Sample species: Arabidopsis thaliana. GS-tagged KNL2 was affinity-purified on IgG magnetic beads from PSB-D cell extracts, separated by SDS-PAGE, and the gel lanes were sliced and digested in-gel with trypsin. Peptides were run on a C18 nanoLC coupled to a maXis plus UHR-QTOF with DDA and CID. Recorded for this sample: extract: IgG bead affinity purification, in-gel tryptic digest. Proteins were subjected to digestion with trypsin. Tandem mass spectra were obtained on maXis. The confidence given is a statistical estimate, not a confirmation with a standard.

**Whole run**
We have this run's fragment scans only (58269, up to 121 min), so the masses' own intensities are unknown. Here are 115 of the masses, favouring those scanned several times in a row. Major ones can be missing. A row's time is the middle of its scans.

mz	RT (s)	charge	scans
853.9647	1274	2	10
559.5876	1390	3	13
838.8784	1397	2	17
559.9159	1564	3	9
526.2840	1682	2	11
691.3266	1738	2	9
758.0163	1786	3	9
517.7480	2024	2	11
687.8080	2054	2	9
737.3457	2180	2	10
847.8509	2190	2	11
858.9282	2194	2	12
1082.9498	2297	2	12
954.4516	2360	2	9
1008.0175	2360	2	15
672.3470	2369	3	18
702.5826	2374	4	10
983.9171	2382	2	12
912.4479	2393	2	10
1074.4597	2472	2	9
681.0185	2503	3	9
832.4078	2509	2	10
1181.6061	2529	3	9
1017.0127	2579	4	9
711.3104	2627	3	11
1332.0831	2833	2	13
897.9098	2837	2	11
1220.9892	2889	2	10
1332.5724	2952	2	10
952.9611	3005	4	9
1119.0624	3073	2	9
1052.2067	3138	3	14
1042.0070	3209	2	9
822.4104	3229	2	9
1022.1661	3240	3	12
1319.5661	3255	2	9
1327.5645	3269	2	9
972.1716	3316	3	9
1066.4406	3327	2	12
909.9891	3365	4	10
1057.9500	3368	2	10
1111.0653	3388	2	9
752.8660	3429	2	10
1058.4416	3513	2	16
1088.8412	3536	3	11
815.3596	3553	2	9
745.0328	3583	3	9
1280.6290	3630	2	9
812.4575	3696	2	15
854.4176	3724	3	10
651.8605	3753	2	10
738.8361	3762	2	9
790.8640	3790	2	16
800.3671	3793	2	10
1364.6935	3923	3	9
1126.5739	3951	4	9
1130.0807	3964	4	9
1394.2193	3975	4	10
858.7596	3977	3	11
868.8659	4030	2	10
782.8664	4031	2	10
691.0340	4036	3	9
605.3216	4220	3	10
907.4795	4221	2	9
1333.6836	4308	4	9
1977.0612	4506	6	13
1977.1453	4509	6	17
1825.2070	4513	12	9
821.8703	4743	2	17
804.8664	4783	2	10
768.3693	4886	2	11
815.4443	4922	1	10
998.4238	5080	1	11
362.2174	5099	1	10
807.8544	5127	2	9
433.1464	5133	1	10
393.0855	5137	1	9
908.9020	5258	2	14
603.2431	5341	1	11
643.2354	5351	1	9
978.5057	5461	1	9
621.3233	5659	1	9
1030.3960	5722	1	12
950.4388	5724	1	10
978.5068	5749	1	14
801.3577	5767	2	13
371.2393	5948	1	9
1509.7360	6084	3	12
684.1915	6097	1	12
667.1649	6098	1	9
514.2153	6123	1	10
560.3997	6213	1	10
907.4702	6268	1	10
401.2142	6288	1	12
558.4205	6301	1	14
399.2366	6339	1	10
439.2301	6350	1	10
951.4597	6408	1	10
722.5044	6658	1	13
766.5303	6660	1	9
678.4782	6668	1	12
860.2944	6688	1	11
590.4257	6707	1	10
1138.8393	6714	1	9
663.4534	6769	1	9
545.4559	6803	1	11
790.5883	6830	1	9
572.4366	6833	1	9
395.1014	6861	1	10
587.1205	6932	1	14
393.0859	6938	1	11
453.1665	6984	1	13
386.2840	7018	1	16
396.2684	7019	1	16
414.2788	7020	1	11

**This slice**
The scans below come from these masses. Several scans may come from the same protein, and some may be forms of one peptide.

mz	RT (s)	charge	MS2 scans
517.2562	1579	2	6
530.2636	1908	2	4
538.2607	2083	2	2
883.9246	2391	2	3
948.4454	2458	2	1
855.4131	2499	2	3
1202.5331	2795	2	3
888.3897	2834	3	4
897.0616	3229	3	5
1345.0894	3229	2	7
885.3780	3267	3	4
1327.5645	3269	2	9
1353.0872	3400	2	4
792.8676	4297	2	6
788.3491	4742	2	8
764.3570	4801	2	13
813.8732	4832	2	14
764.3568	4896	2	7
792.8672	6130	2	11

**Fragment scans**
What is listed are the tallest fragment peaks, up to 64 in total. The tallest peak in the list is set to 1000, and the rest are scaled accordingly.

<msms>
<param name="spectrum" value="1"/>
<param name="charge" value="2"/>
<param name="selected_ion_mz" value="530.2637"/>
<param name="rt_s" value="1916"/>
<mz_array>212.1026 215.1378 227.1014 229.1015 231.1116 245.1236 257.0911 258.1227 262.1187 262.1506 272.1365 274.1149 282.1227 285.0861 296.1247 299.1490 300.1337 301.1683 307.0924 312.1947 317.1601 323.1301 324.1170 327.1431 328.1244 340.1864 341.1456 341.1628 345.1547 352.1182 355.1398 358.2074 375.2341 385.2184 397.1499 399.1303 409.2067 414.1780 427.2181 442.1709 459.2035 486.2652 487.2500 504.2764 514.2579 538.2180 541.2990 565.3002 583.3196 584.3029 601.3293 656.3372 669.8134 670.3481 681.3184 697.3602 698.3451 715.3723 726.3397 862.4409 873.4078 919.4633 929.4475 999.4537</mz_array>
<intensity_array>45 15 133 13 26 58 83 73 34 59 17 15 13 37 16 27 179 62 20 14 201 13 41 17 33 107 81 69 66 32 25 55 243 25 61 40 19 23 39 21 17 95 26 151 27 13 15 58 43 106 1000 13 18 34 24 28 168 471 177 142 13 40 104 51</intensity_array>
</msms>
Possible identities:
  [Delta:H(2)C(2)]-NGFNPEISR, probability 0.90
From: Kinetochore-associated protein KNL-2 homolog (KNL2, F4KCE9)
Labelled peaks: 212.1026 internal-NP, 227.1014 internal-PE, 245.1236 y(2)-NH3+, 262.1187 internal-FN, 262.1506 y(2)+, 301.1683 y(5)++, 317.1601 a(3)+, 327.1431 b(3)-H2O+, 340.1864 internal-PEI, 341.1456 internal-NPE, 345.1547 b(3)+, 358.2074 y(3)-NH3+, 375.2341 y(3)+, 427.2181 internal-PEIS, 442.1709 b(4)-NH3+, 486.2652 y(4)-H2O+, 487.2500 y(4)-NH3+, 504.2764 y(4)+, 583.3196 y(5)-H2O+, 584.3029 y(5)-NH3+, 601.3293 y(5)+, 697.3602 y(6)-H2O+, 698.3451 y(6)-NH3+, 715.3723 y(6)+, 862.4409 y(7)+, 919.4633 y(8)+

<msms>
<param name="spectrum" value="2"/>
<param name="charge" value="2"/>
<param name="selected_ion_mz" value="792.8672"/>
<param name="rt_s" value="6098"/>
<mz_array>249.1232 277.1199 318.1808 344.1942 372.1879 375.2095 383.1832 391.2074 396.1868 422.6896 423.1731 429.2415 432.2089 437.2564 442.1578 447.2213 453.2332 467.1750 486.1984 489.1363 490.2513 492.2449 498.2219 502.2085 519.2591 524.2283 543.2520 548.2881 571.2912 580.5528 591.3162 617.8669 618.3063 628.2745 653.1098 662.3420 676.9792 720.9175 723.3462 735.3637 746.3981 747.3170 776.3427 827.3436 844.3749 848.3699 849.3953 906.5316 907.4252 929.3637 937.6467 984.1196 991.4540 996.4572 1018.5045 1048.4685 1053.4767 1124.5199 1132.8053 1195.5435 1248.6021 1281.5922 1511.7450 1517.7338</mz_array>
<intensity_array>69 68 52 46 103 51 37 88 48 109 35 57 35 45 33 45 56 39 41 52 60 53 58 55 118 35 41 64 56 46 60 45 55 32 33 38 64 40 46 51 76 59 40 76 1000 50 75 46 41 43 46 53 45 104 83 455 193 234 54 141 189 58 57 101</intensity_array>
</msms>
Possible identities:
  EFIFGFPPC[Carbamidomethyl]WER, probability 0.99
From: Kinetochore-associated protein KNL-2 homolog (KNL2, F4KCE9)
Labelled peaks: 249.1232 a(2)+, 277.1199 b(2)+, 318.1808 internal-IFG, 372.1879 b(3)-H2O+, 422.6896 y(6)++, 519.2591 b(4)-H2O+, 723.3462 b(6)-H2O+, 747.3170 y(5)+, 827.3436 y(6)-NH3+, 844.3749 y(6)+, 991.4540 y(7)+, 1048.4685 y(8)+, 1195.5435 y(9)+, 1281.5922 b(10)+

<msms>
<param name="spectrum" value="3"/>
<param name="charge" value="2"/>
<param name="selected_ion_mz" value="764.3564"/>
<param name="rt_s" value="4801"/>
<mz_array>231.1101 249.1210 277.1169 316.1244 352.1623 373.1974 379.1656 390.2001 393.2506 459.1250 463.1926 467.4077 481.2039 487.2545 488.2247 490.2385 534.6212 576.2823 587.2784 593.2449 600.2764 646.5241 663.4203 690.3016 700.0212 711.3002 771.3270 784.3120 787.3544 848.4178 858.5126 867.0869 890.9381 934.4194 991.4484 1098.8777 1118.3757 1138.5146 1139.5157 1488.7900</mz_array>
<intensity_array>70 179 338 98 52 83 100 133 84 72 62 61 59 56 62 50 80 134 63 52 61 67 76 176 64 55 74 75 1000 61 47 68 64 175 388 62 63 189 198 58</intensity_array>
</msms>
Compared with scan 2, the neutral mass is about 57.02 Da lighter. Recurring here: scan 2's b(2)+. Moved by the same mass: that scan's y(5)+ to 690.3016, y(6)+ to 787.3544, y(7)+ to 934.4194, y(8)+ to 991.4484, y(9)+ to 1138.5146.
Possible identities:
  EFIFGFPPCWER, probability 0.99
From: Kinetochore-associated protein KNL-2 homolog (KNL2, F4KCE9)
Labelled peaks: 249.1210 a(2)+, 277.1169 b(2)+, 352.1623 internal-FGF, 390.2001 b(3)+, 490.2385 y(3)+, 576.2823 b(5)-H2O+, 593.2449 y(4)+, 690.3016 y(5)+, 787.3544 y(6)+, 934.4194 y(7)+, 991.4484 y(8)+, 1138.5146 y(9)+, 1139.5157 y(9)+ isotope

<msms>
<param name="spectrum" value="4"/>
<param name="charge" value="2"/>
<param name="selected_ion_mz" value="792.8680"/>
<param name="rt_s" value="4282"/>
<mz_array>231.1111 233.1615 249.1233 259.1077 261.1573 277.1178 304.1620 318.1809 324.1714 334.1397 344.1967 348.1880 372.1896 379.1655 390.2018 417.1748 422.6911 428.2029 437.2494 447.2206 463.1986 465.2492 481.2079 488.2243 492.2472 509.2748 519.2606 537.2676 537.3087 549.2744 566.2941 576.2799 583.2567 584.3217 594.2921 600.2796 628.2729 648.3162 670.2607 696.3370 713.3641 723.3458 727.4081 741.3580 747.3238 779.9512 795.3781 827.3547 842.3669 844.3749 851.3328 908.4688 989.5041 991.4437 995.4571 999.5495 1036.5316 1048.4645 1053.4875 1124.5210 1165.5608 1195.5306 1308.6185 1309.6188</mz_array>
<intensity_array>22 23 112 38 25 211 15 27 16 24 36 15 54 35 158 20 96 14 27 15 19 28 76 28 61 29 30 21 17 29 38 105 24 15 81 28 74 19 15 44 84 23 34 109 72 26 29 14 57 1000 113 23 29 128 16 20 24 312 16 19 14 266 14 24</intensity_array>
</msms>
Same precursor as scan 2, but 30 min earlier. The peaks in common include that scan's b(2)+, y(5)+, y(6)+, y(6)++, y(7)+, y(8)+ and y(9)+.
Possible identities:
  EFIFGFPPC[Carbamidomethyl]WER, probability 0.99
From: Kinetochore-associated protein KNL-2 homolog (KNL2, F4KCE9)
Labelled peaks: 249.1233 a(2)+, 259.1077 b(2)-H2O+, 261.1573 internal-FI, 277.1178 b(2)+, 304.1620 y(2)+, 318.1809 internal-IFG, 372.1896 b(3)-H2O+, 390.2018 b(3)+, 422.6911 y(6)++, 465.2492 internal-FIFG, 509.2748 a(4)+, 519.2606 b(4)-H2O+, 537.2676 b(4)+, 566.2941 a(5)+, 576.2799 b(5)-H2O+, 594.2921 b(5)+, 670.2607 internal-PPC[Carbamidomethyl]WE, 713.3641 a(6)+, 723.3458 b(6)-H2O+, 741.3580 b(6)+, 747.3238 y(5)+, 827.3547 y(6)-NH3+, 844.3749 y(6)+, 991.4437 y(7)+, 1048.4645 y(8)+, 1195.5306 y(9)+, 1308.6185 y(10)+

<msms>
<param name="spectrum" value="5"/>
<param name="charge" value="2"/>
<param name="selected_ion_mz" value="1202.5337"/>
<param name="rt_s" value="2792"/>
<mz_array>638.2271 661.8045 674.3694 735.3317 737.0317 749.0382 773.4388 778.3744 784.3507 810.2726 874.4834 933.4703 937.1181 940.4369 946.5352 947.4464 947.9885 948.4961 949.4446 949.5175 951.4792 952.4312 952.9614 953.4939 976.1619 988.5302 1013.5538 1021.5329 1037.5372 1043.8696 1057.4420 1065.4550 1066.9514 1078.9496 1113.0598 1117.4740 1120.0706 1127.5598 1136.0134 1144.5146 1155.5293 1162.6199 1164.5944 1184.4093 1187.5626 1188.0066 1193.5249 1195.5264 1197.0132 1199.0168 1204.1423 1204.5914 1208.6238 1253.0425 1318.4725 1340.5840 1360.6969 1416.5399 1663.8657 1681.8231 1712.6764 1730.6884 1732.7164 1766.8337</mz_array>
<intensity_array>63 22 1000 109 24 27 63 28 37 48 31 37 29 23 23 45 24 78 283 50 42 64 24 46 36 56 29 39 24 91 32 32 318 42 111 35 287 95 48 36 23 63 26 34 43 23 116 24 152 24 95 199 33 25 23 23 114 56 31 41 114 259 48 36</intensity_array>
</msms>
Possible identities:
  NSC[Carbamidomethyl]FEGDSFGTDVNTVPSTIEK, probability 0.90
From: Kinetochore-associated protein KNL-2 homolog (KNL2, F4KCE9)
Labelled peaks: 638.2271 b(5)+, 674.3694 y(6)+, 773.4388 y(7)+, 810.2726 b(7)+, 874.4834 y(8)+, 988.5302 y(9)+, 1184.4093 b(11)-H2O+, 1193.5249 precursor-H2O++, 1360.6969 y(13)+, 1416.5399 b(13)+, 1712.6764 b(16)-H2O+, 1730.6884 b(16)+, 1766.8337 y(17)+

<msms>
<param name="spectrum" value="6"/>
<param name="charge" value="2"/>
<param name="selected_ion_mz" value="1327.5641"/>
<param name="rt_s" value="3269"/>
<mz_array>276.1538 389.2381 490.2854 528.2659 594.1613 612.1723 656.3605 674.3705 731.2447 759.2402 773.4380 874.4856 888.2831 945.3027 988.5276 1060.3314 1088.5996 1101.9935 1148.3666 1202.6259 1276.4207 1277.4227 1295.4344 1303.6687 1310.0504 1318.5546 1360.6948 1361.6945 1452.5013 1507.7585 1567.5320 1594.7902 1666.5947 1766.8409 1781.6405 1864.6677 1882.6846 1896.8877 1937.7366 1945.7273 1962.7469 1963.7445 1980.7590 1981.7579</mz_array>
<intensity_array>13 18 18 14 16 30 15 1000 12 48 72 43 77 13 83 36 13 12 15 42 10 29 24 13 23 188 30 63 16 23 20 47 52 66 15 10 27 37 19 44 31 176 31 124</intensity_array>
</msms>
Compared with scan 5, the neutral mass is about 250.06 Da heavier. The peaks in common include that scan's y(6)+, y(7)+, y(8)+, y(9)+, y(13)+ and y(17)+. Moved by the same mass: that scan's b(5)+ to 888.2831 (b(7)+ here), b(7)+ to 1060.3314 (b(9)+ here), b(13)+ to 1666.5947 (b(15)+ here), b(16)+ to 1980.7590 (b(18)+ here).
Possible identities:
  VC[Carbamidomethyl]NSC[Trioxidation]FEGDSFGTDVNTVPSTIEK, probability 0.85
From: Kinetochore-associated protein KNL-2 homolog (KNL2, F4KCE9)
Labelled peaks: 276.1538 y(2)+, 389.2381 y(3)+, 490.2854 y(4)+, 528.2659 internal-PSTIE, 594.1613 b(5)-H2O+, 612.1723 b(5)+, 656.3605 y(6)-H2O+, 674.3705 y(6)+, 731.2447 a(6)+, 759.2402 b(6)+, 773.4380 y(7)+, 874.4856 y(8)+, 888.2831 b(7)+, 945.3027 b(8)+, 988.5276 y(9)+, 1060.3314 b(9)+, 1202.6259 y(11)+, 1276.4207 b(11)-H2O+, 1303.6687 y(12)+, 1318.5546 precursor-H2O++, 1360.6948 y(13)+, 1452.5013 b(13)+, 1507.7585 y(14)+, 1567.5320 b(14)+, 1594.7902 y(15)+, 1666.5947 b(15)+, 1766.8409 y(17)+, 1864.6677 b(17)-NH3+, 1962.7469 b(18)-H2O+, 1980.7590 b(18)+

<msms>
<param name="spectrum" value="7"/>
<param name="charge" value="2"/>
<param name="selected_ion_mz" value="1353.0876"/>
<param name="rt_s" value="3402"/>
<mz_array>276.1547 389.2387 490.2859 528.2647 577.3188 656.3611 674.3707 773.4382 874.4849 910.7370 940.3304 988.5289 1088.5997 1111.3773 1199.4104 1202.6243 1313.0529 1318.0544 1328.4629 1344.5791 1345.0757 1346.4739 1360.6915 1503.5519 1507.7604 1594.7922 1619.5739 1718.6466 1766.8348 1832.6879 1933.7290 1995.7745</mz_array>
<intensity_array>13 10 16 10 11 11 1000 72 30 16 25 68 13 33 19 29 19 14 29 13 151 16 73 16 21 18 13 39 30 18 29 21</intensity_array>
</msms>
Against scan 6, the neutral mass is about 51.05 Da heavier. Shared peaks include scan 6's y(7)+, y(8)+, y(9)+, y(11)+, y(13)+, y(14)+, y(15)+ and y(17)+. Moved by the same mass: that scan's b(9)+ to 1111.3773, b(13)+ to 1503.5519.
Possible identities:
  [Acetyl]-VC[Carbamidomethyl]NSC[Carbamidomethyl]FEGDSFGTDVNTVPSTIEK, probability 0.80
From: Kinetochore-associated protein KNL-2 homolog (KNL2, F4KCE9), if the peptide is right
Labelled peaks: 276.1547 y(2)+, 389.2387 y(3)+, 490.2859 y(4)+, 528.2647 internal-PSTIE, 577.3188 y(5)+, 656.3611 y(6)-H2O+, 674.3707 y(6)+, 773.4382 y(7)+, 874.4849 y(8)+, 988.5289 y(9)+, 1111.3773 b(9)+, 1202.6243 y(11)+, 1328.4629 b(11)-NH3+, 1344.5791 precursor-NH3++, 1360.6915 y(13)+, 1503.5519 b(13)+, 1507.7604 y(14)+, 1594.7922 y(15)+, 1766.8348 y(17)+

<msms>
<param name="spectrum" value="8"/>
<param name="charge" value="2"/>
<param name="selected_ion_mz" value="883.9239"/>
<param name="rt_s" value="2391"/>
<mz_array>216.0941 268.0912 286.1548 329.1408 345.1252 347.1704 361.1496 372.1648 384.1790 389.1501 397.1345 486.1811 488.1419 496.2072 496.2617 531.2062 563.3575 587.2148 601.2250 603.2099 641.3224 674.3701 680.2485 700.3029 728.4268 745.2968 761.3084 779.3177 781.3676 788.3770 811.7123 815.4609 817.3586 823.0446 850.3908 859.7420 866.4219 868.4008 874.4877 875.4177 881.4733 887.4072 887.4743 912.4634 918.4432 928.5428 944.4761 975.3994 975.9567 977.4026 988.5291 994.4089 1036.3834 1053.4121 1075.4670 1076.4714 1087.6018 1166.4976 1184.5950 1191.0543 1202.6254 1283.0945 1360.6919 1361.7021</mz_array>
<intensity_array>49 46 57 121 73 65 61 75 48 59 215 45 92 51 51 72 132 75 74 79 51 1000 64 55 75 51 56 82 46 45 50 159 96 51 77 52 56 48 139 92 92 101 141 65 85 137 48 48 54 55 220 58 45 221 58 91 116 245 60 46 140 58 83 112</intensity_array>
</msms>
Relative to scan 5, this peptide measures about 637.22 Da lighter. The peaks in common include scan 5's y(6)+, y(8)+, y(9)+ and y(13)+. Moved by the same mass: that scan's b(13)+ to 779.3177 (b(8)+ here).
Possible identities:
  GDSFGTDVNTVPSTIEK, probability 0.90
From: Kinetochore-associated protein KNL-2 homolog (KNL2, F4KCE9)
Labelled peaks: 674.3701 y(6)+, 680.2485 b(7)+, 761.3084 b(8)-H2O+, 779.3177 b(8)+, 874.4877 y(8)+, 875.4177 precursor-NH3++, 988.5291 y(9)+, 994.4089 b(10)+, 1075.4670 b(11)-H2O+, 1087.6018 y(10)+, 1202.6254 y(11)+, 1360.6919 y(13)+, 1361.7021 y(13)+ isotope

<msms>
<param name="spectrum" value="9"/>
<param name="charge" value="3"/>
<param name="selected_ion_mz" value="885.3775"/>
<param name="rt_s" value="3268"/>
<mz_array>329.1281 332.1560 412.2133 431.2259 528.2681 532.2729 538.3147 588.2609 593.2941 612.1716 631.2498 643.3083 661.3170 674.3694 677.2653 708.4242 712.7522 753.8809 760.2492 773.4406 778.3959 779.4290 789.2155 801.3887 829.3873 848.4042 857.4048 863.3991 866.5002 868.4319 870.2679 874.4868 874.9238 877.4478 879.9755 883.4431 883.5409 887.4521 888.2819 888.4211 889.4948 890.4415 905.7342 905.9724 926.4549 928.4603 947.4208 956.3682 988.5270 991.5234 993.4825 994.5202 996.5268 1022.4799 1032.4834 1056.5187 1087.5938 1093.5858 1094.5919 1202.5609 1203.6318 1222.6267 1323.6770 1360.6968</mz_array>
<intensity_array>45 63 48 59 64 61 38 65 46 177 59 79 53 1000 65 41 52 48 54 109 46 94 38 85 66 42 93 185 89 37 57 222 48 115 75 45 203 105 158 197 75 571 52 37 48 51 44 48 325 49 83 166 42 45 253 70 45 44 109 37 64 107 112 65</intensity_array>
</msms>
Possible identities:
  VC[Trioxidation]NSC[Carbamidomethyl]FEGDSFGTDVNTVPSTIEK, probability 0.35
From: Kinetochore-associated protein KNL-2 homolog (KNL2, F4KCE9), if the peptide is right
Labelled peaks: 528.2681 internal-PSTIE, 593.2941 y(11)-NH3++, 612.1716 b(5)+, 674.3694 y(6)+, 773.4406 y(7)+, 870.2679 b(7)-H2O+, 874.4868 y(8)+, 874.9238 y(17)-H2O++, 888.2819 b(7)+, 988.5270 y(9)+, 1087.5938 y(10)+, 1360.6968 y(13)+

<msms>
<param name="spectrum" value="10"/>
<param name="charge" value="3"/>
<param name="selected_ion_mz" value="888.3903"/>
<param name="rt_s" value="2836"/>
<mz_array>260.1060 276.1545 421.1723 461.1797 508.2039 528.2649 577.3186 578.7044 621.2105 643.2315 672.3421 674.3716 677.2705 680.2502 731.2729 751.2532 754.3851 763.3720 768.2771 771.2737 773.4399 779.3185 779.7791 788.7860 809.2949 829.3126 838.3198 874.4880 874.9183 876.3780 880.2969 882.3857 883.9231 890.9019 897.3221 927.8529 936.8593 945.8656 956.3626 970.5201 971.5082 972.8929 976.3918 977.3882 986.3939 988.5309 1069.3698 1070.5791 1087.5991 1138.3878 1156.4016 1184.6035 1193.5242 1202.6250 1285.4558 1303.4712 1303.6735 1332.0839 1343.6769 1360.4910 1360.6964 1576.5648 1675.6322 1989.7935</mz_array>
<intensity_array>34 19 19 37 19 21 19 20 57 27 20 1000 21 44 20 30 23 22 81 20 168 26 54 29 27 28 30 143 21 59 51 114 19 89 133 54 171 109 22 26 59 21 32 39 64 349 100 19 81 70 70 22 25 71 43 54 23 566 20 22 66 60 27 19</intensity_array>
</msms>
Relative to scan 6, this peptide measures about 9.04 Da heavier. Recurring here: that scan's y(2)+, y(6)+, y(7)+, y(8)+, y(9)+, y(11)+, y(12)+ and y(13)+. Shifted by that mass: that scan's b(5)+ to 621.2105, b(6)+ to 768.2771, b(7)+ to 897.3221, b(9)+ to 1069.3698, b(14)+ to 1576.5648.
Possible identities:
  VC[Carbamidomethyl]NSC[Carbamidomethyl]FEGDSFGTDVNTVPSTIEK, probability 0.99
From: Kinetochore-associated protein KNL-2 homolog (KNL2, F4KCE9)
Labelled peaks: 260.1060 b(2)+, 276.1545 y(2)+, 421.1723 internal-FGTD, 461.1797 b(4)+, 528.2649 internal-PSTIE, 577.3186 y(5)+, 621.2105 b(5)+, 672.3421 y(13)-NH3++, 674.3716 y(6)+, 751.2532 b(6)-NH3+, 754.3851 y(14)++, 768.2771 b(6)+, 773.4399 y(7)+, 874.4880 y(8)+, 874.9183 y(17)-H2O++, 880.2969 b(7)-NH3+, 882.3857 precursor-H2O+++, 883.9231 y(17)++, 897.3221 b(7)+, 970.5201 y(9)-H2O+, 971.5082 y(9)-NH3+, 988.5309 y(9)+, 1069.3698 b(9)+, 1070.5791 y(10)-NH3+, 1087.5991 y(10)+, 1138.3878 b(10)-H2O+, 1156.4016 b(10)+, 1193.5242 y(22)-H2O++, 1202.6250 y(11)+, 1285.4558 b(11)-H2O+, 1303.4712 b(11)+, 1303.6735 y(12)+, 1332.0839 precursor++, 1343.6769 y(13)-NH3+, 1360.4910 b(12)+, 1360.6964 y(13)+, 1576.5648 b(14)+, 1675.6322 b(15)+, 1989.7935 b(18)+

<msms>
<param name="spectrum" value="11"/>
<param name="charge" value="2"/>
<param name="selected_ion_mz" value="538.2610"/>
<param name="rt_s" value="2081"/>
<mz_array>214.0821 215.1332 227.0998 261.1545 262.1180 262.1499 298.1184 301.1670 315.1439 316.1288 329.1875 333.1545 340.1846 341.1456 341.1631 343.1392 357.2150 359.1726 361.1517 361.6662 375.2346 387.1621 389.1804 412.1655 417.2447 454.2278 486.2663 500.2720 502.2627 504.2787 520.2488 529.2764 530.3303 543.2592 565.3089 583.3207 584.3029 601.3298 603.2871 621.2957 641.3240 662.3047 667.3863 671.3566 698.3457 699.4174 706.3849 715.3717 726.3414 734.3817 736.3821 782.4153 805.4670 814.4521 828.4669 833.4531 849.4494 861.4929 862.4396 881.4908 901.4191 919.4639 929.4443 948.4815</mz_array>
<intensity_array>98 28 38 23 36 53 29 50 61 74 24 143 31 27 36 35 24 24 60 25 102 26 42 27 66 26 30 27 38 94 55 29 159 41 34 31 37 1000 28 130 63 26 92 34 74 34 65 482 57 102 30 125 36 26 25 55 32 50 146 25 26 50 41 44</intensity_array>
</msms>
Compared with scan 1, the neutral mass is about 15.99 Da heavier. Shared peaks include that scan's y(2)+, y(3)+, y(4)+, y(5)+, y(5)++, y(6)+, y(7)+ and y(8)+. Shifted by that mass: scan 1's b(3)+ to 361.1517.
Possible identities:
  [Acetyl]-NGFNPEISR, probability 0.90
From: Kinetochore-associated protein KNL-2 homolog (KNL2, F4KCE9)
Labelled peaks: 214.0821 b(2)+, 262.1180 internal-FN, 262.1499 y(2)+, 301.1670 y(5)++, 333.1545 a(3)+, 340.1846 internal-PEI, 341.1456 internal-NPE, 343.1392 b(3)-H2O+, 359.1726 internal-FNP, 361.1517 b(3)+, 375.2346 y(3)+, 454.2278 internal-NPEI, 486.2663 y(4)-H2O+, 504.2787 y(4)+, 583.3207 y(5)-H2O+, 584.3029 y(5)-NH3+, 601.3298 y(5)+, 698.3457 y(6)-NH3+, 715.3717 y(6)+, 862.4396 y(7)+, 919.4639 y(8)+

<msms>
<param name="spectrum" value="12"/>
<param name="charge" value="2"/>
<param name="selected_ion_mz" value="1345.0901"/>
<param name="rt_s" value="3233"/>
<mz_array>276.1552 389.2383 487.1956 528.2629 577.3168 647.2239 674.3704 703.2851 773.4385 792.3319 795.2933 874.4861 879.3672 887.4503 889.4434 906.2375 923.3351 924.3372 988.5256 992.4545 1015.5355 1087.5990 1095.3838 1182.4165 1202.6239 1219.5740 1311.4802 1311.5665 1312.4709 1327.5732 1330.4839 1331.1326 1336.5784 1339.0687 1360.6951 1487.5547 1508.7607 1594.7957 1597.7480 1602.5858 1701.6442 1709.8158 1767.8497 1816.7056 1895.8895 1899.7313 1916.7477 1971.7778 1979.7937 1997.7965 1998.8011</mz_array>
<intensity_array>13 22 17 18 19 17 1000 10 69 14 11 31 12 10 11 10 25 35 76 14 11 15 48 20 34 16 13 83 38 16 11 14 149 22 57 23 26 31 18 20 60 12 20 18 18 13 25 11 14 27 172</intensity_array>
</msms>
Relative to scan 10, this peptide measures about 26.02 Da heavier. The peaks in common include that scan's y(5)+, y(6)+, y(7)+, y(8)+, y(9)+, y(10)+, y(11)+ and y(13)+. Shifted by that mass: that scan's b(4)+ to 487.1956, b(5)+ to 647.2239, b(7)+ to 923.3351, b(9)+ to 1095.3838, b(10)+ to 1182.4165.
Possible identities:
  [Delta:H(2)C(2)]-VC[Carbamidomethyl]NSC[Carbamidomethyl]FEGDSFGTDVNTVPSTIEK, probability 0.85
From: Kinetochore-associated protein KNL-2 homolog (KNL2, F4KCE9)
Labelled peaks: 276.1552 y(2)+, 389.2383 y(3)+, 487.1956 b(4)+, 528.2629 internal-PSTIE, 577.3168 y(5)+, 647.2239 b(5)+, 674.3704 y(6)+, 773.4385 y(7)+, 874.4861 y(8)+, 923.3351 b(7)+, 988.5256 y(9)+, 1087.5990 y(10)+, 1095.3838 b(9)+, 1182.4165 b(10)+, 1202.6239 y(11)+, 1311.4802 b(11)-H2O+, 1312.4709 b(11)-NH3+, 1336.5784 precursor-NH3++, 1360.6951 y(13)+, 1487.5547 b(13)+, 1594.7957 y(15)+, 1602.5858 b(14)+, 1701.6442 b(15)+, 1709.8158 y(16)+, 1895.8895 y(18)+, 1899.7313 b(17)-NH3+, 1916.7477 b(17)+, 1997.7965 b(18)-H2O+, 1998.8011 b(18)-NH3+

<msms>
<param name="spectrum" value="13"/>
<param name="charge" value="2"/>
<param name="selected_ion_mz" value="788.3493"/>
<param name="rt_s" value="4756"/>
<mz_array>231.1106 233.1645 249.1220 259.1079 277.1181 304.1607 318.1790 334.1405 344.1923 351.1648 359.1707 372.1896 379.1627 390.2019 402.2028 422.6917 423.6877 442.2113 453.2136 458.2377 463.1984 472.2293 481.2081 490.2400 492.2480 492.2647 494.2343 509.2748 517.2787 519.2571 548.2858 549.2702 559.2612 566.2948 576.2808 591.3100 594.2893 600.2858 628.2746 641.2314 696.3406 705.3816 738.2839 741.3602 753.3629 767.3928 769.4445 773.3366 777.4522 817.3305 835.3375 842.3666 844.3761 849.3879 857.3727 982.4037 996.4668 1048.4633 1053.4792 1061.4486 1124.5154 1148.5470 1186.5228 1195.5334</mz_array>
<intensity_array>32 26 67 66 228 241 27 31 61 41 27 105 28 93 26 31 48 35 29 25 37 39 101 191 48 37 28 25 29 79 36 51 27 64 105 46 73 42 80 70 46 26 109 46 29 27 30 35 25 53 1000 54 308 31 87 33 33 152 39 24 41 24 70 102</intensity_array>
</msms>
Relative to scan 2, the neutral mass is about 9.04 Da lighter. Recurring here: scan 2's b(2)+. Shifted by that mass: scan 2's y(5)+ to 738.2839, y(6)+ to 835.3375, y(7)+ to 982.4037.
Possible identities:
  EFIFGFPPC[Trioxidation]WER, probability 0.90
From: Kinetochore-associated protein KNL-2 homolog (KNL2, F4KCE9)
Labelled peaks: 249.1220 a(2)+, 259.1079 b(2)-H2O+, 277.1181 b(2)+, 304.1607 y(2)+, 318.1790 internal-IFG, 372.1896 b(3)-H2O+, 390.2019 b(3)+, 472.2293 y(3)-H2O+, 490.2400 y(3)+, 519.2571 b(4)-H2O+, 566.2948 a(5)+, 576.2808 b(5)-H2O+, 594.2893 b(5)+, 641.2314 y(4)+, 738.2839 y(5)+, 741.3602 b(6)+, 817.3305 y(6)-H2O+, 835.3375 y(6)+, 982.4037 y(7)+

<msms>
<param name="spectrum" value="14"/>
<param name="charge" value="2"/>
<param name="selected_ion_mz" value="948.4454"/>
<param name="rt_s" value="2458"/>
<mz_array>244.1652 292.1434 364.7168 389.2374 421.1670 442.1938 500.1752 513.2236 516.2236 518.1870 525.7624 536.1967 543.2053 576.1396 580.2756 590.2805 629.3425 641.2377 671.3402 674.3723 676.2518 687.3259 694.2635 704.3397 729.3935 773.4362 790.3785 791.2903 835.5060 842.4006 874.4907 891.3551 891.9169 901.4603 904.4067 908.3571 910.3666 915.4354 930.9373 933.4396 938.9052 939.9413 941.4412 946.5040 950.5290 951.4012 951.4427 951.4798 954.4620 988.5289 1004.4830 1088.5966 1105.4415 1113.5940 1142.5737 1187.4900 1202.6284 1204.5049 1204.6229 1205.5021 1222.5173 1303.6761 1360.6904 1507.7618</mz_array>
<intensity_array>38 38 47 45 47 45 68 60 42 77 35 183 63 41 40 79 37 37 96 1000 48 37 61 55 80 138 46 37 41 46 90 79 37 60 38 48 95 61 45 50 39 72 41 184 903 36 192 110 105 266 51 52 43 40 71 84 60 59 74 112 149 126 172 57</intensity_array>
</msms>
Compared with scan 8, the neutral mass is about 129.04 Da heavier. Recurring here: scan 8's y(6)+, y(8)+, y(9)+, y(11)+ and y(13)+. Moved by the same mass: scan 8's b(8)+ to 908.3571 (b(9)+ here).
Possible identities:
  EGDSFGTDVNTVPSTIEK, probability 0.99
From: Kinetochore-associated protein KNL-2 homolog (KNL2, F4KCE9)
Labelled peaks: 389.2374 y(3)+, 421.1670 internal-FGTD, 518.1870 b(5)-H2O+, 536.1967 b(5)+, 674.3723 y(6)+, 676.2518 b(7)-H2O+, 694.2635 b(7)+, 773.4362 y(7)+, 791.2903 b(8)-H2O+, 874.4907 y(8)+, 908.3571 b(9)+, 939.9413 precursor-NH3++, 988.5289 y(9)+, 1105.4415 b(11)-H2O+, 1202.6284 y(11)+, 1204.5049 b(12)-H2O+, 1205.5021 b(12)-NH3+, 1222.5173 b(12)+, 1303.6761 y(12)+, 1360.6904 y(13)+, 1507.7618 y(14)+

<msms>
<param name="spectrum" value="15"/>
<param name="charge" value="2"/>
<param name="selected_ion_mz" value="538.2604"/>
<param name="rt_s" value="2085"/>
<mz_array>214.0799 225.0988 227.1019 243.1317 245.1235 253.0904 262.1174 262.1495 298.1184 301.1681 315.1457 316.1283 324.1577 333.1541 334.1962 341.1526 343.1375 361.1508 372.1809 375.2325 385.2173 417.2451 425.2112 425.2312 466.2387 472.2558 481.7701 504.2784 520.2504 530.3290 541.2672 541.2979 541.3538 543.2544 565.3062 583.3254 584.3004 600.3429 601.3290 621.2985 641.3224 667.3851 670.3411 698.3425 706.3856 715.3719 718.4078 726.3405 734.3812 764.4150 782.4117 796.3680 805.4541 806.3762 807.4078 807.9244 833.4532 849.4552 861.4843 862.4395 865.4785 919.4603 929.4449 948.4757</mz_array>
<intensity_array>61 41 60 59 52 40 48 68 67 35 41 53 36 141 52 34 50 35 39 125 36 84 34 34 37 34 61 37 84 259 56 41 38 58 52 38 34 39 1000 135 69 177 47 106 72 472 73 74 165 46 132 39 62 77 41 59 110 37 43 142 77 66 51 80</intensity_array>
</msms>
The same precursor as scan 11 and at about the same time. The peaks in common include scan 11's y(2)+, y(3)+, y(4)+, y(5)+, y(5)++, y(6)+, y(7)+ and y(8)+.
Possible identities:
  [Acetyl]-NGFNPEISR, probability 0.90
From: Kinetochore-associated protein KNL-2 homolog (KNL2, F4KCE9)
Labelled peaks: 214.0799 b(2)+, 227.1019 internal-PE, 243.1317 internal-EI, 245.1235 y(2)-NH3+, 262.1174 internal-FN, 262.1495 y(2)+, 301.1681 y(5)++, 333.1541 a(3)+, 343.1375 b(3)-H2O+, 361.1508 b(3)+, 375.2325 y(3)+, 504.2784 y(4)+, 583.3254 y(5)-H2O+, 584.3004 y(5)-NH3+, 601.3290 y(5)+, 698.3425 y(6)-NH3+, 715.3719 y(6)+, 796.3680 b(7)-H2O+, 862.4395 y(7)+, 919.4603 y(8)+

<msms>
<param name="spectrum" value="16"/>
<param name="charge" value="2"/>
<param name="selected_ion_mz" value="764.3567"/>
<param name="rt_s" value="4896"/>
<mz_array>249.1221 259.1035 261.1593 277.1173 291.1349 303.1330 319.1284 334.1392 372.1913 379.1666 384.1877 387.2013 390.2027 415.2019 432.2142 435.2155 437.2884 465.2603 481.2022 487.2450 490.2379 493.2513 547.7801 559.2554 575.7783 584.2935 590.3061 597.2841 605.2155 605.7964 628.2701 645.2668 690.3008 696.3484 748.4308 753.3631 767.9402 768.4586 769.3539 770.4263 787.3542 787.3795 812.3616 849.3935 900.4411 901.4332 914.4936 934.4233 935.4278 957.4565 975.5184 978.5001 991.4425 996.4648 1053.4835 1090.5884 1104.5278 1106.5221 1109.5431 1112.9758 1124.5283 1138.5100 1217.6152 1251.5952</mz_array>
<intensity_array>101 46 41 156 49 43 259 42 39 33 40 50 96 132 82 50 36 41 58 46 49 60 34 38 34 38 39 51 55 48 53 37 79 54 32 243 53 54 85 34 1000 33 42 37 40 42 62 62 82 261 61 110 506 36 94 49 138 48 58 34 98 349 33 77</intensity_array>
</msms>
Same precursor as scan 3, but 2 min later. Shared peaks include scan 3's b(2)+, b(3)+, y(3)+, y(5)+, y(6)+, y(7)+, y(8)+ and y(9)+.
Possible identities:
  EFIFGFPPCWER, probability 0.99
From: Kinetochore-associated protein KNL-2 homolog (KNL2, F4KCE9)
Labelled peaks: 249.1221 a(2)+, 259.1035 b(2)-H2O+, 261.1593 internal-FI, 277.1173 b(2)+, 372.1913 b(3)-H2O+, 390.2027 b(3)+, 490.2379 y(3)+, 690.3008 y(5)+, 787.3542 y(6)+, 934.4233 y(7)+, 991.4425 y(8)+, 1138.5100 y(9)+, 1251.5952 y(10)+

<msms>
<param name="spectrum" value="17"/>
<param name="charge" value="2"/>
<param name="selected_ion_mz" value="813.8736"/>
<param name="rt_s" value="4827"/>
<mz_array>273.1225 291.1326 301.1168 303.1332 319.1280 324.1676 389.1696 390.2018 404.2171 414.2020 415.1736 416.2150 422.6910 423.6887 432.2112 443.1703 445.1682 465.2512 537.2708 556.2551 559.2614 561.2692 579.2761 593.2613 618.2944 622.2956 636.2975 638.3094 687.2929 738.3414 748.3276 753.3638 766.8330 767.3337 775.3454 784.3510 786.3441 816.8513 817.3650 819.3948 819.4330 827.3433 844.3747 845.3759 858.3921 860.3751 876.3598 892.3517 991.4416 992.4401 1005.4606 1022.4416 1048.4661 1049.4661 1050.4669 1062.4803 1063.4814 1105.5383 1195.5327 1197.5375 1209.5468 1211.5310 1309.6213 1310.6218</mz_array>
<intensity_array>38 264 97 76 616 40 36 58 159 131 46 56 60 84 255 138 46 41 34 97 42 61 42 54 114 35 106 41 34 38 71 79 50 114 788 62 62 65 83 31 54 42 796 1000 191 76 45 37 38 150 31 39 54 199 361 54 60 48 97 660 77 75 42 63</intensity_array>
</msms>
Possible identities:
  [Acetyl]-EFIFGFPPC[Carbamidomethyl]WER, probability 0.35
From: Kinetochore-associated protein KNL-2 homolog (KNL2, F4KCE9), if the peptide is right
Labelled peaks: 291.1326 a(2)+, 301.1168 b(2)-H2O+, 319.1280 b(2)+, 404.2171 a(3)+, 414.2020 b(3)-H2O+, 422.6910 y(6)++, 432.2112 b(3)+, 465.2512 internal-FIFG, 561.2692 b(4)-H2O+, 579.2761 b(4)+, 618.2944 b(5)-H2O+, 636.2975 b(5)+, 827.3433 y(6)-NH3+, 844.3747 y(6)+, 991.4416 y(7)+, 1048.4661 y(8)+, 1195.5327 y(9)+

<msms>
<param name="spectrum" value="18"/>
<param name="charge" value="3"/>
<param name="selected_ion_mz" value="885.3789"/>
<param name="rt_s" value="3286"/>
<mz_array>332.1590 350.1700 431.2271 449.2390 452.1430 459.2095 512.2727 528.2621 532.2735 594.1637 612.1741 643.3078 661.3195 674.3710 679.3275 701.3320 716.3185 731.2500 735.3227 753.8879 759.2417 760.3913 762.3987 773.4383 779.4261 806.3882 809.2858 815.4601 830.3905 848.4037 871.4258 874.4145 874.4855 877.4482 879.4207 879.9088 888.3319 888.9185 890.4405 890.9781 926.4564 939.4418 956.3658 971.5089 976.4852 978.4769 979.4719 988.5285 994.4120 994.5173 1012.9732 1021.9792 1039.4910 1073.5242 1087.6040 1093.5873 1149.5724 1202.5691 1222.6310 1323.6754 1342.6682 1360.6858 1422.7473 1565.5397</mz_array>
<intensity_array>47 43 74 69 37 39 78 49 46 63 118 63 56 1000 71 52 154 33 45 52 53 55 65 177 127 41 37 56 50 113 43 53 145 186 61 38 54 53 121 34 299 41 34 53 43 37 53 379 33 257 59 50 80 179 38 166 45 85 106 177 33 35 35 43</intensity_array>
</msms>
Possible identities:
  VC[Trioxidation]NSC[Carbamidomethyl]FEGDSFGTDVNTVPSTIEK, probability 0.35
From: Kinetochore-associated protein KNL-2 homolog (KNL2, F4KCE9), if the peptide is right
Labelled peaks: 452.1430 b(4)+, 528.2621 internal-PSTIE, 594.1637 b(5)-H2O+, 612.1741 b(5)+, 674.3710 y(6)+, 731.2500 a(6)+, 759.2417 b(6)+, 773.4383 y(7)+, 874.4855 y(8)+, 939.4418 y(18)-H2O++, 971.5089 y(9)-NH3+, 988.5285 y(9)+, 1012.9732 y(19)-H2O++, 1021.9792 y(19)++, 1087.6040 y(10)+, 1360.6858 y(13)+

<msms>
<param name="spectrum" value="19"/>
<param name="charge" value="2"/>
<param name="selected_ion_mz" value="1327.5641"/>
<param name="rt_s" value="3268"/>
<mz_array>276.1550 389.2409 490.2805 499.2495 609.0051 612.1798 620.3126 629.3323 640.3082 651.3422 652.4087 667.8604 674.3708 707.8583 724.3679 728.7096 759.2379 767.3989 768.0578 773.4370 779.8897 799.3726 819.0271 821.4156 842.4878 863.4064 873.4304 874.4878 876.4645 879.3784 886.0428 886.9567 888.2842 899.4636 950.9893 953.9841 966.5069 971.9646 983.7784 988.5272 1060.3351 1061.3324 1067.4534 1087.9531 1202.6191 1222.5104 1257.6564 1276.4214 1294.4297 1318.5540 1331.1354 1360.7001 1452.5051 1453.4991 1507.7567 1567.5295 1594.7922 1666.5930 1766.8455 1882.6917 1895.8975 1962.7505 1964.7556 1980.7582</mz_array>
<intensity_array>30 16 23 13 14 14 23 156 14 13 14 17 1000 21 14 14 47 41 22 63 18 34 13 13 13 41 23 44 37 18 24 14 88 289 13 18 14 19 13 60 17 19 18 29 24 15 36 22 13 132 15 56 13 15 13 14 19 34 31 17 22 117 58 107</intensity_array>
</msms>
The same precursor as scan 6 and at about the same time. A modification may sit on another residue here, which would move the fragments between the two sites. The peaks in common include scan 6's y(7)+, y(8)+, y(9)+, y(11)+, y(13)+, y(14)+, y(15)+ and y(17)+.
Possible identities:
  VC[Trioxidation]NSC[Carbamidomethyl]FEGDSFGTDVNTVPSTIEK, probability 0.85
From: Kinetochore-associated protein KNL-2 homolog (KNL2, F4KCE9)
Labelled peaks: 276.1550 y(2)+, 389.2409 y(3)+, 490.2805 y(4)+, 612.1798 b(5)+, 674.3708 y(6)+, 759.2379 b(6)+, 773.4370 y(7)+, 874.4878 y(8)+, 888.2842 b(7)+, 988.5272 y(9)+, 1060.3351 b(9)+, 1061.3324 b(9)+ isotope, 1202.6191 y(11)+, 1276.4214 b(11)-H2O+, 1294.4297 b(11)+, 1318.5540 precursor-H2O++, 1360.7001 y(13)+, 1452.5051 b(13)+, 1453.4991 b(13)+ isotope, 1507.7567 y(14)+, 1567.5295 b(14)+, 1594.7922 y(15)+, 1666.5930 b(15)+, 1766.8455 y(17)+, 1895.8975 y(18)+, 1962.7505 b(18)-H2O+, 1980.7582 b(18)+

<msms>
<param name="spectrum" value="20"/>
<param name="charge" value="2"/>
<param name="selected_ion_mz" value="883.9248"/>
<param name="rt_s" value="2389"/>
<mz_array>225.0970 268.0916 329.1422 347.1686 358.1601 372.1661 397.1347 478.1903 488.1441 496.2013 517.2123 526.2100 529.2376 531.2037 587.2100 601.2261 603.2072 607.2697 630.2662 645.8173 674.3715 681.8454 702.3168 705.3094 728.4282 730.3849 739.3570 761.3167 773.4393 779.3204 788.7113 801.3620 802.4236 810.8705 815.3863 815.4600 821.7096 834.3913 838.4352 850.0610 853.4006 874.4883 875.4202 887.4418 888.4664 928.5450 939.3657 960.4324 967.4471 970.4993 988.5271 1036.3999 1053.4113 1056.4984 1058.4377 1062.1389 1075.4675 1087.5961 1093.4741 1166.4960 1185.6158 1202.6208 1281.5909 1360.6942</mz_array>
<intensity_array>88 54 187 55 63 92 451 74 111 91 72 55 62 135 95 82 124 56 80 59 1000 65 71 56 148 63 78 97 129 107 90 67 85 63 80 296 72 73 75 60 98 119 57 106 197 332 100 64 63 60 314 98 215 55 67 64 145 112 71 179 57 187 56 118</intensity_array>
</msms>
The same precursor as scan 8 and at about the same time. The peaks in common include that scan's b(8)+, y(6)+, y(8)+, y(9)+, y(10)+, y(11)+ and y(13)+.
Possible identities:
  GDSFGTDVNTVPSTIEK, probability 0.90
From: Kinetochore-associated protein KNL-2 homolog (KNL2, F4KCE9)
Labelled peaks: 329.1422 internal-DVN, 674.3715 y(6)+, 761.3167 b(8)-H2O+, 773.4393 y(7)+, 779.3204 b(8)+, 874.4883 y(8)+, 875.4202 precursor-NH3++, 988.5271 y(9)+, 1075.4675 b(11)-H2O+, 1087.5961 y(10)+, 1093.4741 b(11)+, 1202.6208 y(11)+, 1360.6942 y(13)+

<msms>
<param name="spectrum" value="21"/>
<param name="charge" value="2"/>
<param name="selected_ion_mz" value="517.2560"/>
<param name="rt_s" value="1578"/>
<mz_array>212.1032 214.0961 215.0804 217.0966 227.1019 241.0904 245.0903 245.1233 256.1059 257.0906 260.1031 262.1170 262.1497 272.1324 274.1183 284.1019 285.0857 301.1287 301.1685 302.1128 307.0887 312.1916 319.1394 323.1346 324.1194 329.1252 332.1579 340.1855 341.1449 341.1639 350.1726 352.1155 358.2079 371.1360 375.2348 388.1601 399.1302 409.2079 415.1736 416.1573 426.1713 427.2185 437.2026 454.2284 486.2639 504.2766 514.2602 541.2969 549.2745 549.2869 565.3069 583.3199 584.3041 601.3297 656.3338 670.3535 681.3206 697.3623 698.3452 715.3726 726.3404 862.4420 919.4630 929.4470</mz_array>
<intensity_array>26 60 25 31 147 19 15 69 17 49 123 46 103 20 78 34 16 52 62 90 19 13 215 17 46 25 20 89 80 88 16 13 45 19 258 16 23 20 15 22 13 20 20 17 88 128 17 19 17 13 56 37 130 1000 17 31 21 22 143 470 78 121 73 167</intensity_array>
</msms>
Against scan 1, the neutral mass is about 26.02 Da lighter. Recurring here: that scan's y(2)+, y(3)+, y(4)+, y(5)+, y(5)++, y(6)+, y(7)+ and y(8)+. Moved by the same mass: scan 1's b(3)+ to 319.1394.
Possible identities:
  NGFNPEISR, probability 0.99
From: Kinetochore-associated protein KNL-2 homolog (KNL2, F4KCE9)
Labelled peaks: 212.1032 internal-NP, 227.1019 internal-PE, 245.1233 y(2)-NH3+, 262.1170 internal-FN, 262.1497 y(2)+, 301.1287 b(3)-H2O+, 301.1685 y(5)++, 302.1128 b(3)-NH3+, 319.1394 b(3)+, 323.1346 internal-NPE-H2O, 340.1855 internal-PEI, 341.1449 internal-NPE, 358.2079 y(3)-NH3+, 375.2348 y(3)+, 415.1736 b(4)-H2O+, 416.1573 b(4)-NH3+, 427.2185 internal-PEIS, 454.2284 internal-NPEI, 486.2639 y(4)-H2O+, 504.2766 y(4)+, 583.3199 y(5)-H2O+, 584.3041 y(5)-NH3+, 601.3297 y(5)+, 697.3623 y(6)-H2O+, 698.3452 y(6)-NH3+, 715.3726 y(6)+, 862.4420 y(7)+, 919.4630 y(8)+

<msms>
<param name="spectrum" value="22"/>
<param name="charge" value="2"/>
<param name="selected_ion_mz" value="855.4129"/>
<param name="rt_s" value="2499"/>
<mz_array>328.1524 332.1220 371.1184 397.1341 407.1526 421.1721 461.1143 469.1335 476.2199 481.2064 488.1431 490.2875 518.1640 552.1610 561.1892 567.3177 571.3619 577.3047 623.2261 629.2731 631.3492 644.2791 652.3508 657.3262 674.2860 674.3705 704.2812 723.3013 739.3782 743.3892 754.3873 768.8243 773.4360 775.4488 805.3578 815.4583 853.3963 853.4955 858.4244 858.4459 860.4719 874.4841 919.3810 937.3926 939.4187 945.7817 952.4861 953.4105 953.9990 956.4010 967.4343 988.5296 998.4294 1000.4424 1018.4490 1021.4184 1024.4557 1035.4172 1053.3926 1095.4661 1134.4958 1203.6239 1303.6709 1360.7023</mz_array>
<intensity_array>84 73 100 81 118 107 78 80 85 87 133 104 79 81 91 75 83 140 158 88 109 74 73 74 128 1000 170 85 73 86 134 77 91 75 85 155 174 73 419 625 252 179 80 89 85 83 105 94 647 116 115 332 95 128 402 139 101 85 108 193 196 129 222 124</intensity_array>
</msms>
Relative to scan 8, the neutral mass is about 57.02 Da lighter. Recurring here: that scan's y(6)+, y(8)+, y(9)+ and y(13)+. Moved by the same mass: scan 8's b(7)+ to 623.2261 (b(6)+ here), b(10)+ to 937.3926 (b(9)+ here).
Possible identities:
  DSFGTDVNTVPSTIEK, probability 0.99
From: Kinetochore-associated protein KNL-2 homolog (KNL2, F4KCE9)
Labelled peaks: 332.1220 b(3)-H2O+, 407.1526 b(4)+, 421.1721 internal-FGTD, 490.2875 y(4)+, 623.2261 b(6)+, 652.3508 y(12)++, 674.3705 y(6)+, 704.2812 b(7)-H2O+, 754.3873 y(14)++, 773.4360 y(7)+, 874.4841 y(8)+, 919.3810 b(9)-H2O+, 937.3926 b(9)+, 988.5296 y(9)+, 1018.4490 b(10)-H2O+, 1303.6709 y(12)+, 1360.7023 y(13)+

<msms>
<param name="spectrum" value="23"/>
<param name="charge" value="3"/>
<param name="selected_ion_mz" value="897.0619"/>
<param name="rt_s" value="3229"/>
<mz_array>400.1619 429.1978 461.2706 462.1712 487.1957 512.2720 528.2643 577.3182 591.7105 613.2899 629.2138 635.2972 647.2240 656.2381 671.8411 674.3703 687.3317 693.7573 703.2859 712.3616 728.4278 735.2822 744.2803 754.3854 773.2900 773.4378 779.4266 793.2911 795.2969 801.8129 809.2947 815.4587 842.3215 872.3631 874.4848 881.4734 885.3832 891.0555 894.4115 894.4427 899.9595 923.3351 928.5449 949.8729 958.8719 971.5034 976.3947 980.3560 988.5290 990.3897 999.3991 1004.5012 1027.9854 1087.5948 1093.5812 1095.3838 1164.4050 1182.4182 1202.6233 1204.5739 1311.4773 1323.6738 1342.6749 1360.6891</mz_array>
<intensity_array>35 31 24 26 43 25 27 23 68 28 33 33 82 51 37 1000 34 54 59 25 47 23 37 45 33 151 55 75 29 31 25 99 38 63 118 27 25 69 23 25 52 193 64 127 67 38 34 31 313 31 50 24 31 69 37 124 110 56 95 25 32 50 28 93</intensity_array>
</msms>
The same neutral mass as scan 12, at another charge and at about the same time. Recurring here: that scan's y(5)+, y(6)+, y(7)+, y(8)+, y(9)+, y(10)+, y(11)+ and y(13)+.
Possible identities:
  [Delta:H(2)C(2)]-VC[Carbamidomethyl]NSC[Carbamidomethyl]FEGDSFGTDVNTVPSTIEK, probability 0.90
From: Kinetochore-associated protein KNL-2 homolog (KNL2, F4KCE9)
Labelled peaks: 400.1619 b(3)+, 487.1957 b(4)+, 528.2643 internal-PSTIE, 577.3182 y(5)+, 629.2138 b(5)-H2O+, 647.2240 b(5)+, 671.8411 y(13)-H2O++, 674.3703 y(6)+, 754.3854 y(14)++, 773.4378 y(7)+, 874.4848 y(8)+, 891.0555 precursor-H2O+++, 923.3351 b(7)+, 971.5034 y(9)-NH3+, 980.3560 b(8)+, 988.5290 y(9)+, 1087.5948 y(10)+, 1095.3838 b(9)+, 1164.4050 b(10)-H2O+, 1182.4182 b(10)+, 1202.6233 y(11)+, 1311.4773 b(11)-H2O+, 1342.6749 y(13)-H2O+, 1360.6891 y(13)+

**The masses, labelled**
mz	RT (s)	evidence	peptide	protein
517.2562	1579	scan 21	NGFNPEISR	KNL2
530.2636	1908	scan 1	[Delta:H(2)C(2)]-NGFNPEISR	KNL2
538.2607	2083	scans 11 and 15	[Acetyl]-NGFNPEISR	KNL2
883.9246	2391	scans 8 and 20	GDSFGTDVNTVPSTIEK	KNL2
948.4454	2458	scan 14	EGDSFGTDVNTVPSTIEK	KNL2
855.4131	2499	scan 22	DSFGTDVNTVPSTIEK	KNL2
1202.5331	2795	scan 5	NSC[Carbamidomethyl]FEGDSFGTDVNTVPSTIEK	KNL2
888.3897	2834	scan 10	VC[Carbamidomethyl]NSC[Carbamidomethyl]FEGDSFGTDVNTVPSTIEK	KNL2
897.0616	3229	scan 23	[Delta:H(2)C(2)]-VC[Carbamidomethyl]NSC[Carbamidomethyl]FEGDSFGTDVNTVPSTIEK	KNL2
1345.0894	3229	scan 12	[Delta:H(2)C(2)]-VC[Carbamidomethyl]NSC[Carbamidomethyl]FEGDSFGTDVNTVPSTIEK	KNL2
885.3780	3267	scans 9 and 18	VC[Trioxidation]NSC[Carbamidomethyl]FEGDSFGTDVNTVPSTIEK (only a guess)	KNL2, if the peptide is right
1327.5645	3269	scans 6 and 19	VC[Carbamidomethyl]NSC[Trioxidation]FEGDSFGTDVNTVPSTIEK	KNL2
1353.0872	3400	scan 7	[Acetyl]-VC[Carbamidomethyl]NSC[Carbamidomethyl]FEGDSFGTDVNTVPSTIEK (uncertain)	KNL2, if the peptide is right
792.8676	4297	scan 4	EFIFGFPPC[Carbamidomethyl]WER	KNL2
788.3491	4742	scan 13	EFIFGFPPC[Trioxidation]WER	KNL2
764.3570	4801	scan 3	EFIFGFPPCWER	KNL2
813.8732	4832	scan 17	[Acetyl]-EFIFGFPPC[Carbamidomethyl]WER (only a guess)	KNL2, if the peptide is right
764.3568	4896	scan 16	EFIFGFPPCWER	KNL2
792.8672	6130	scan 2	EFIFGFPPC[Carbamidomethyl]WER	KNL2

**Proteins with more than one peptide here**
- Scans 1, 2, 3, 4, 5, 6, 8, 10, 11, 12, 13, 14, 15, 16, 19, 20, 21, 22 and 23: 7 peptides of Kinetochore-associated protein KNL-2 homolog (KNL2, F4KCE9). These scans cover residues 91-135 of its 598 residues. Scans 7, 9, 17 and 18 may belong here too.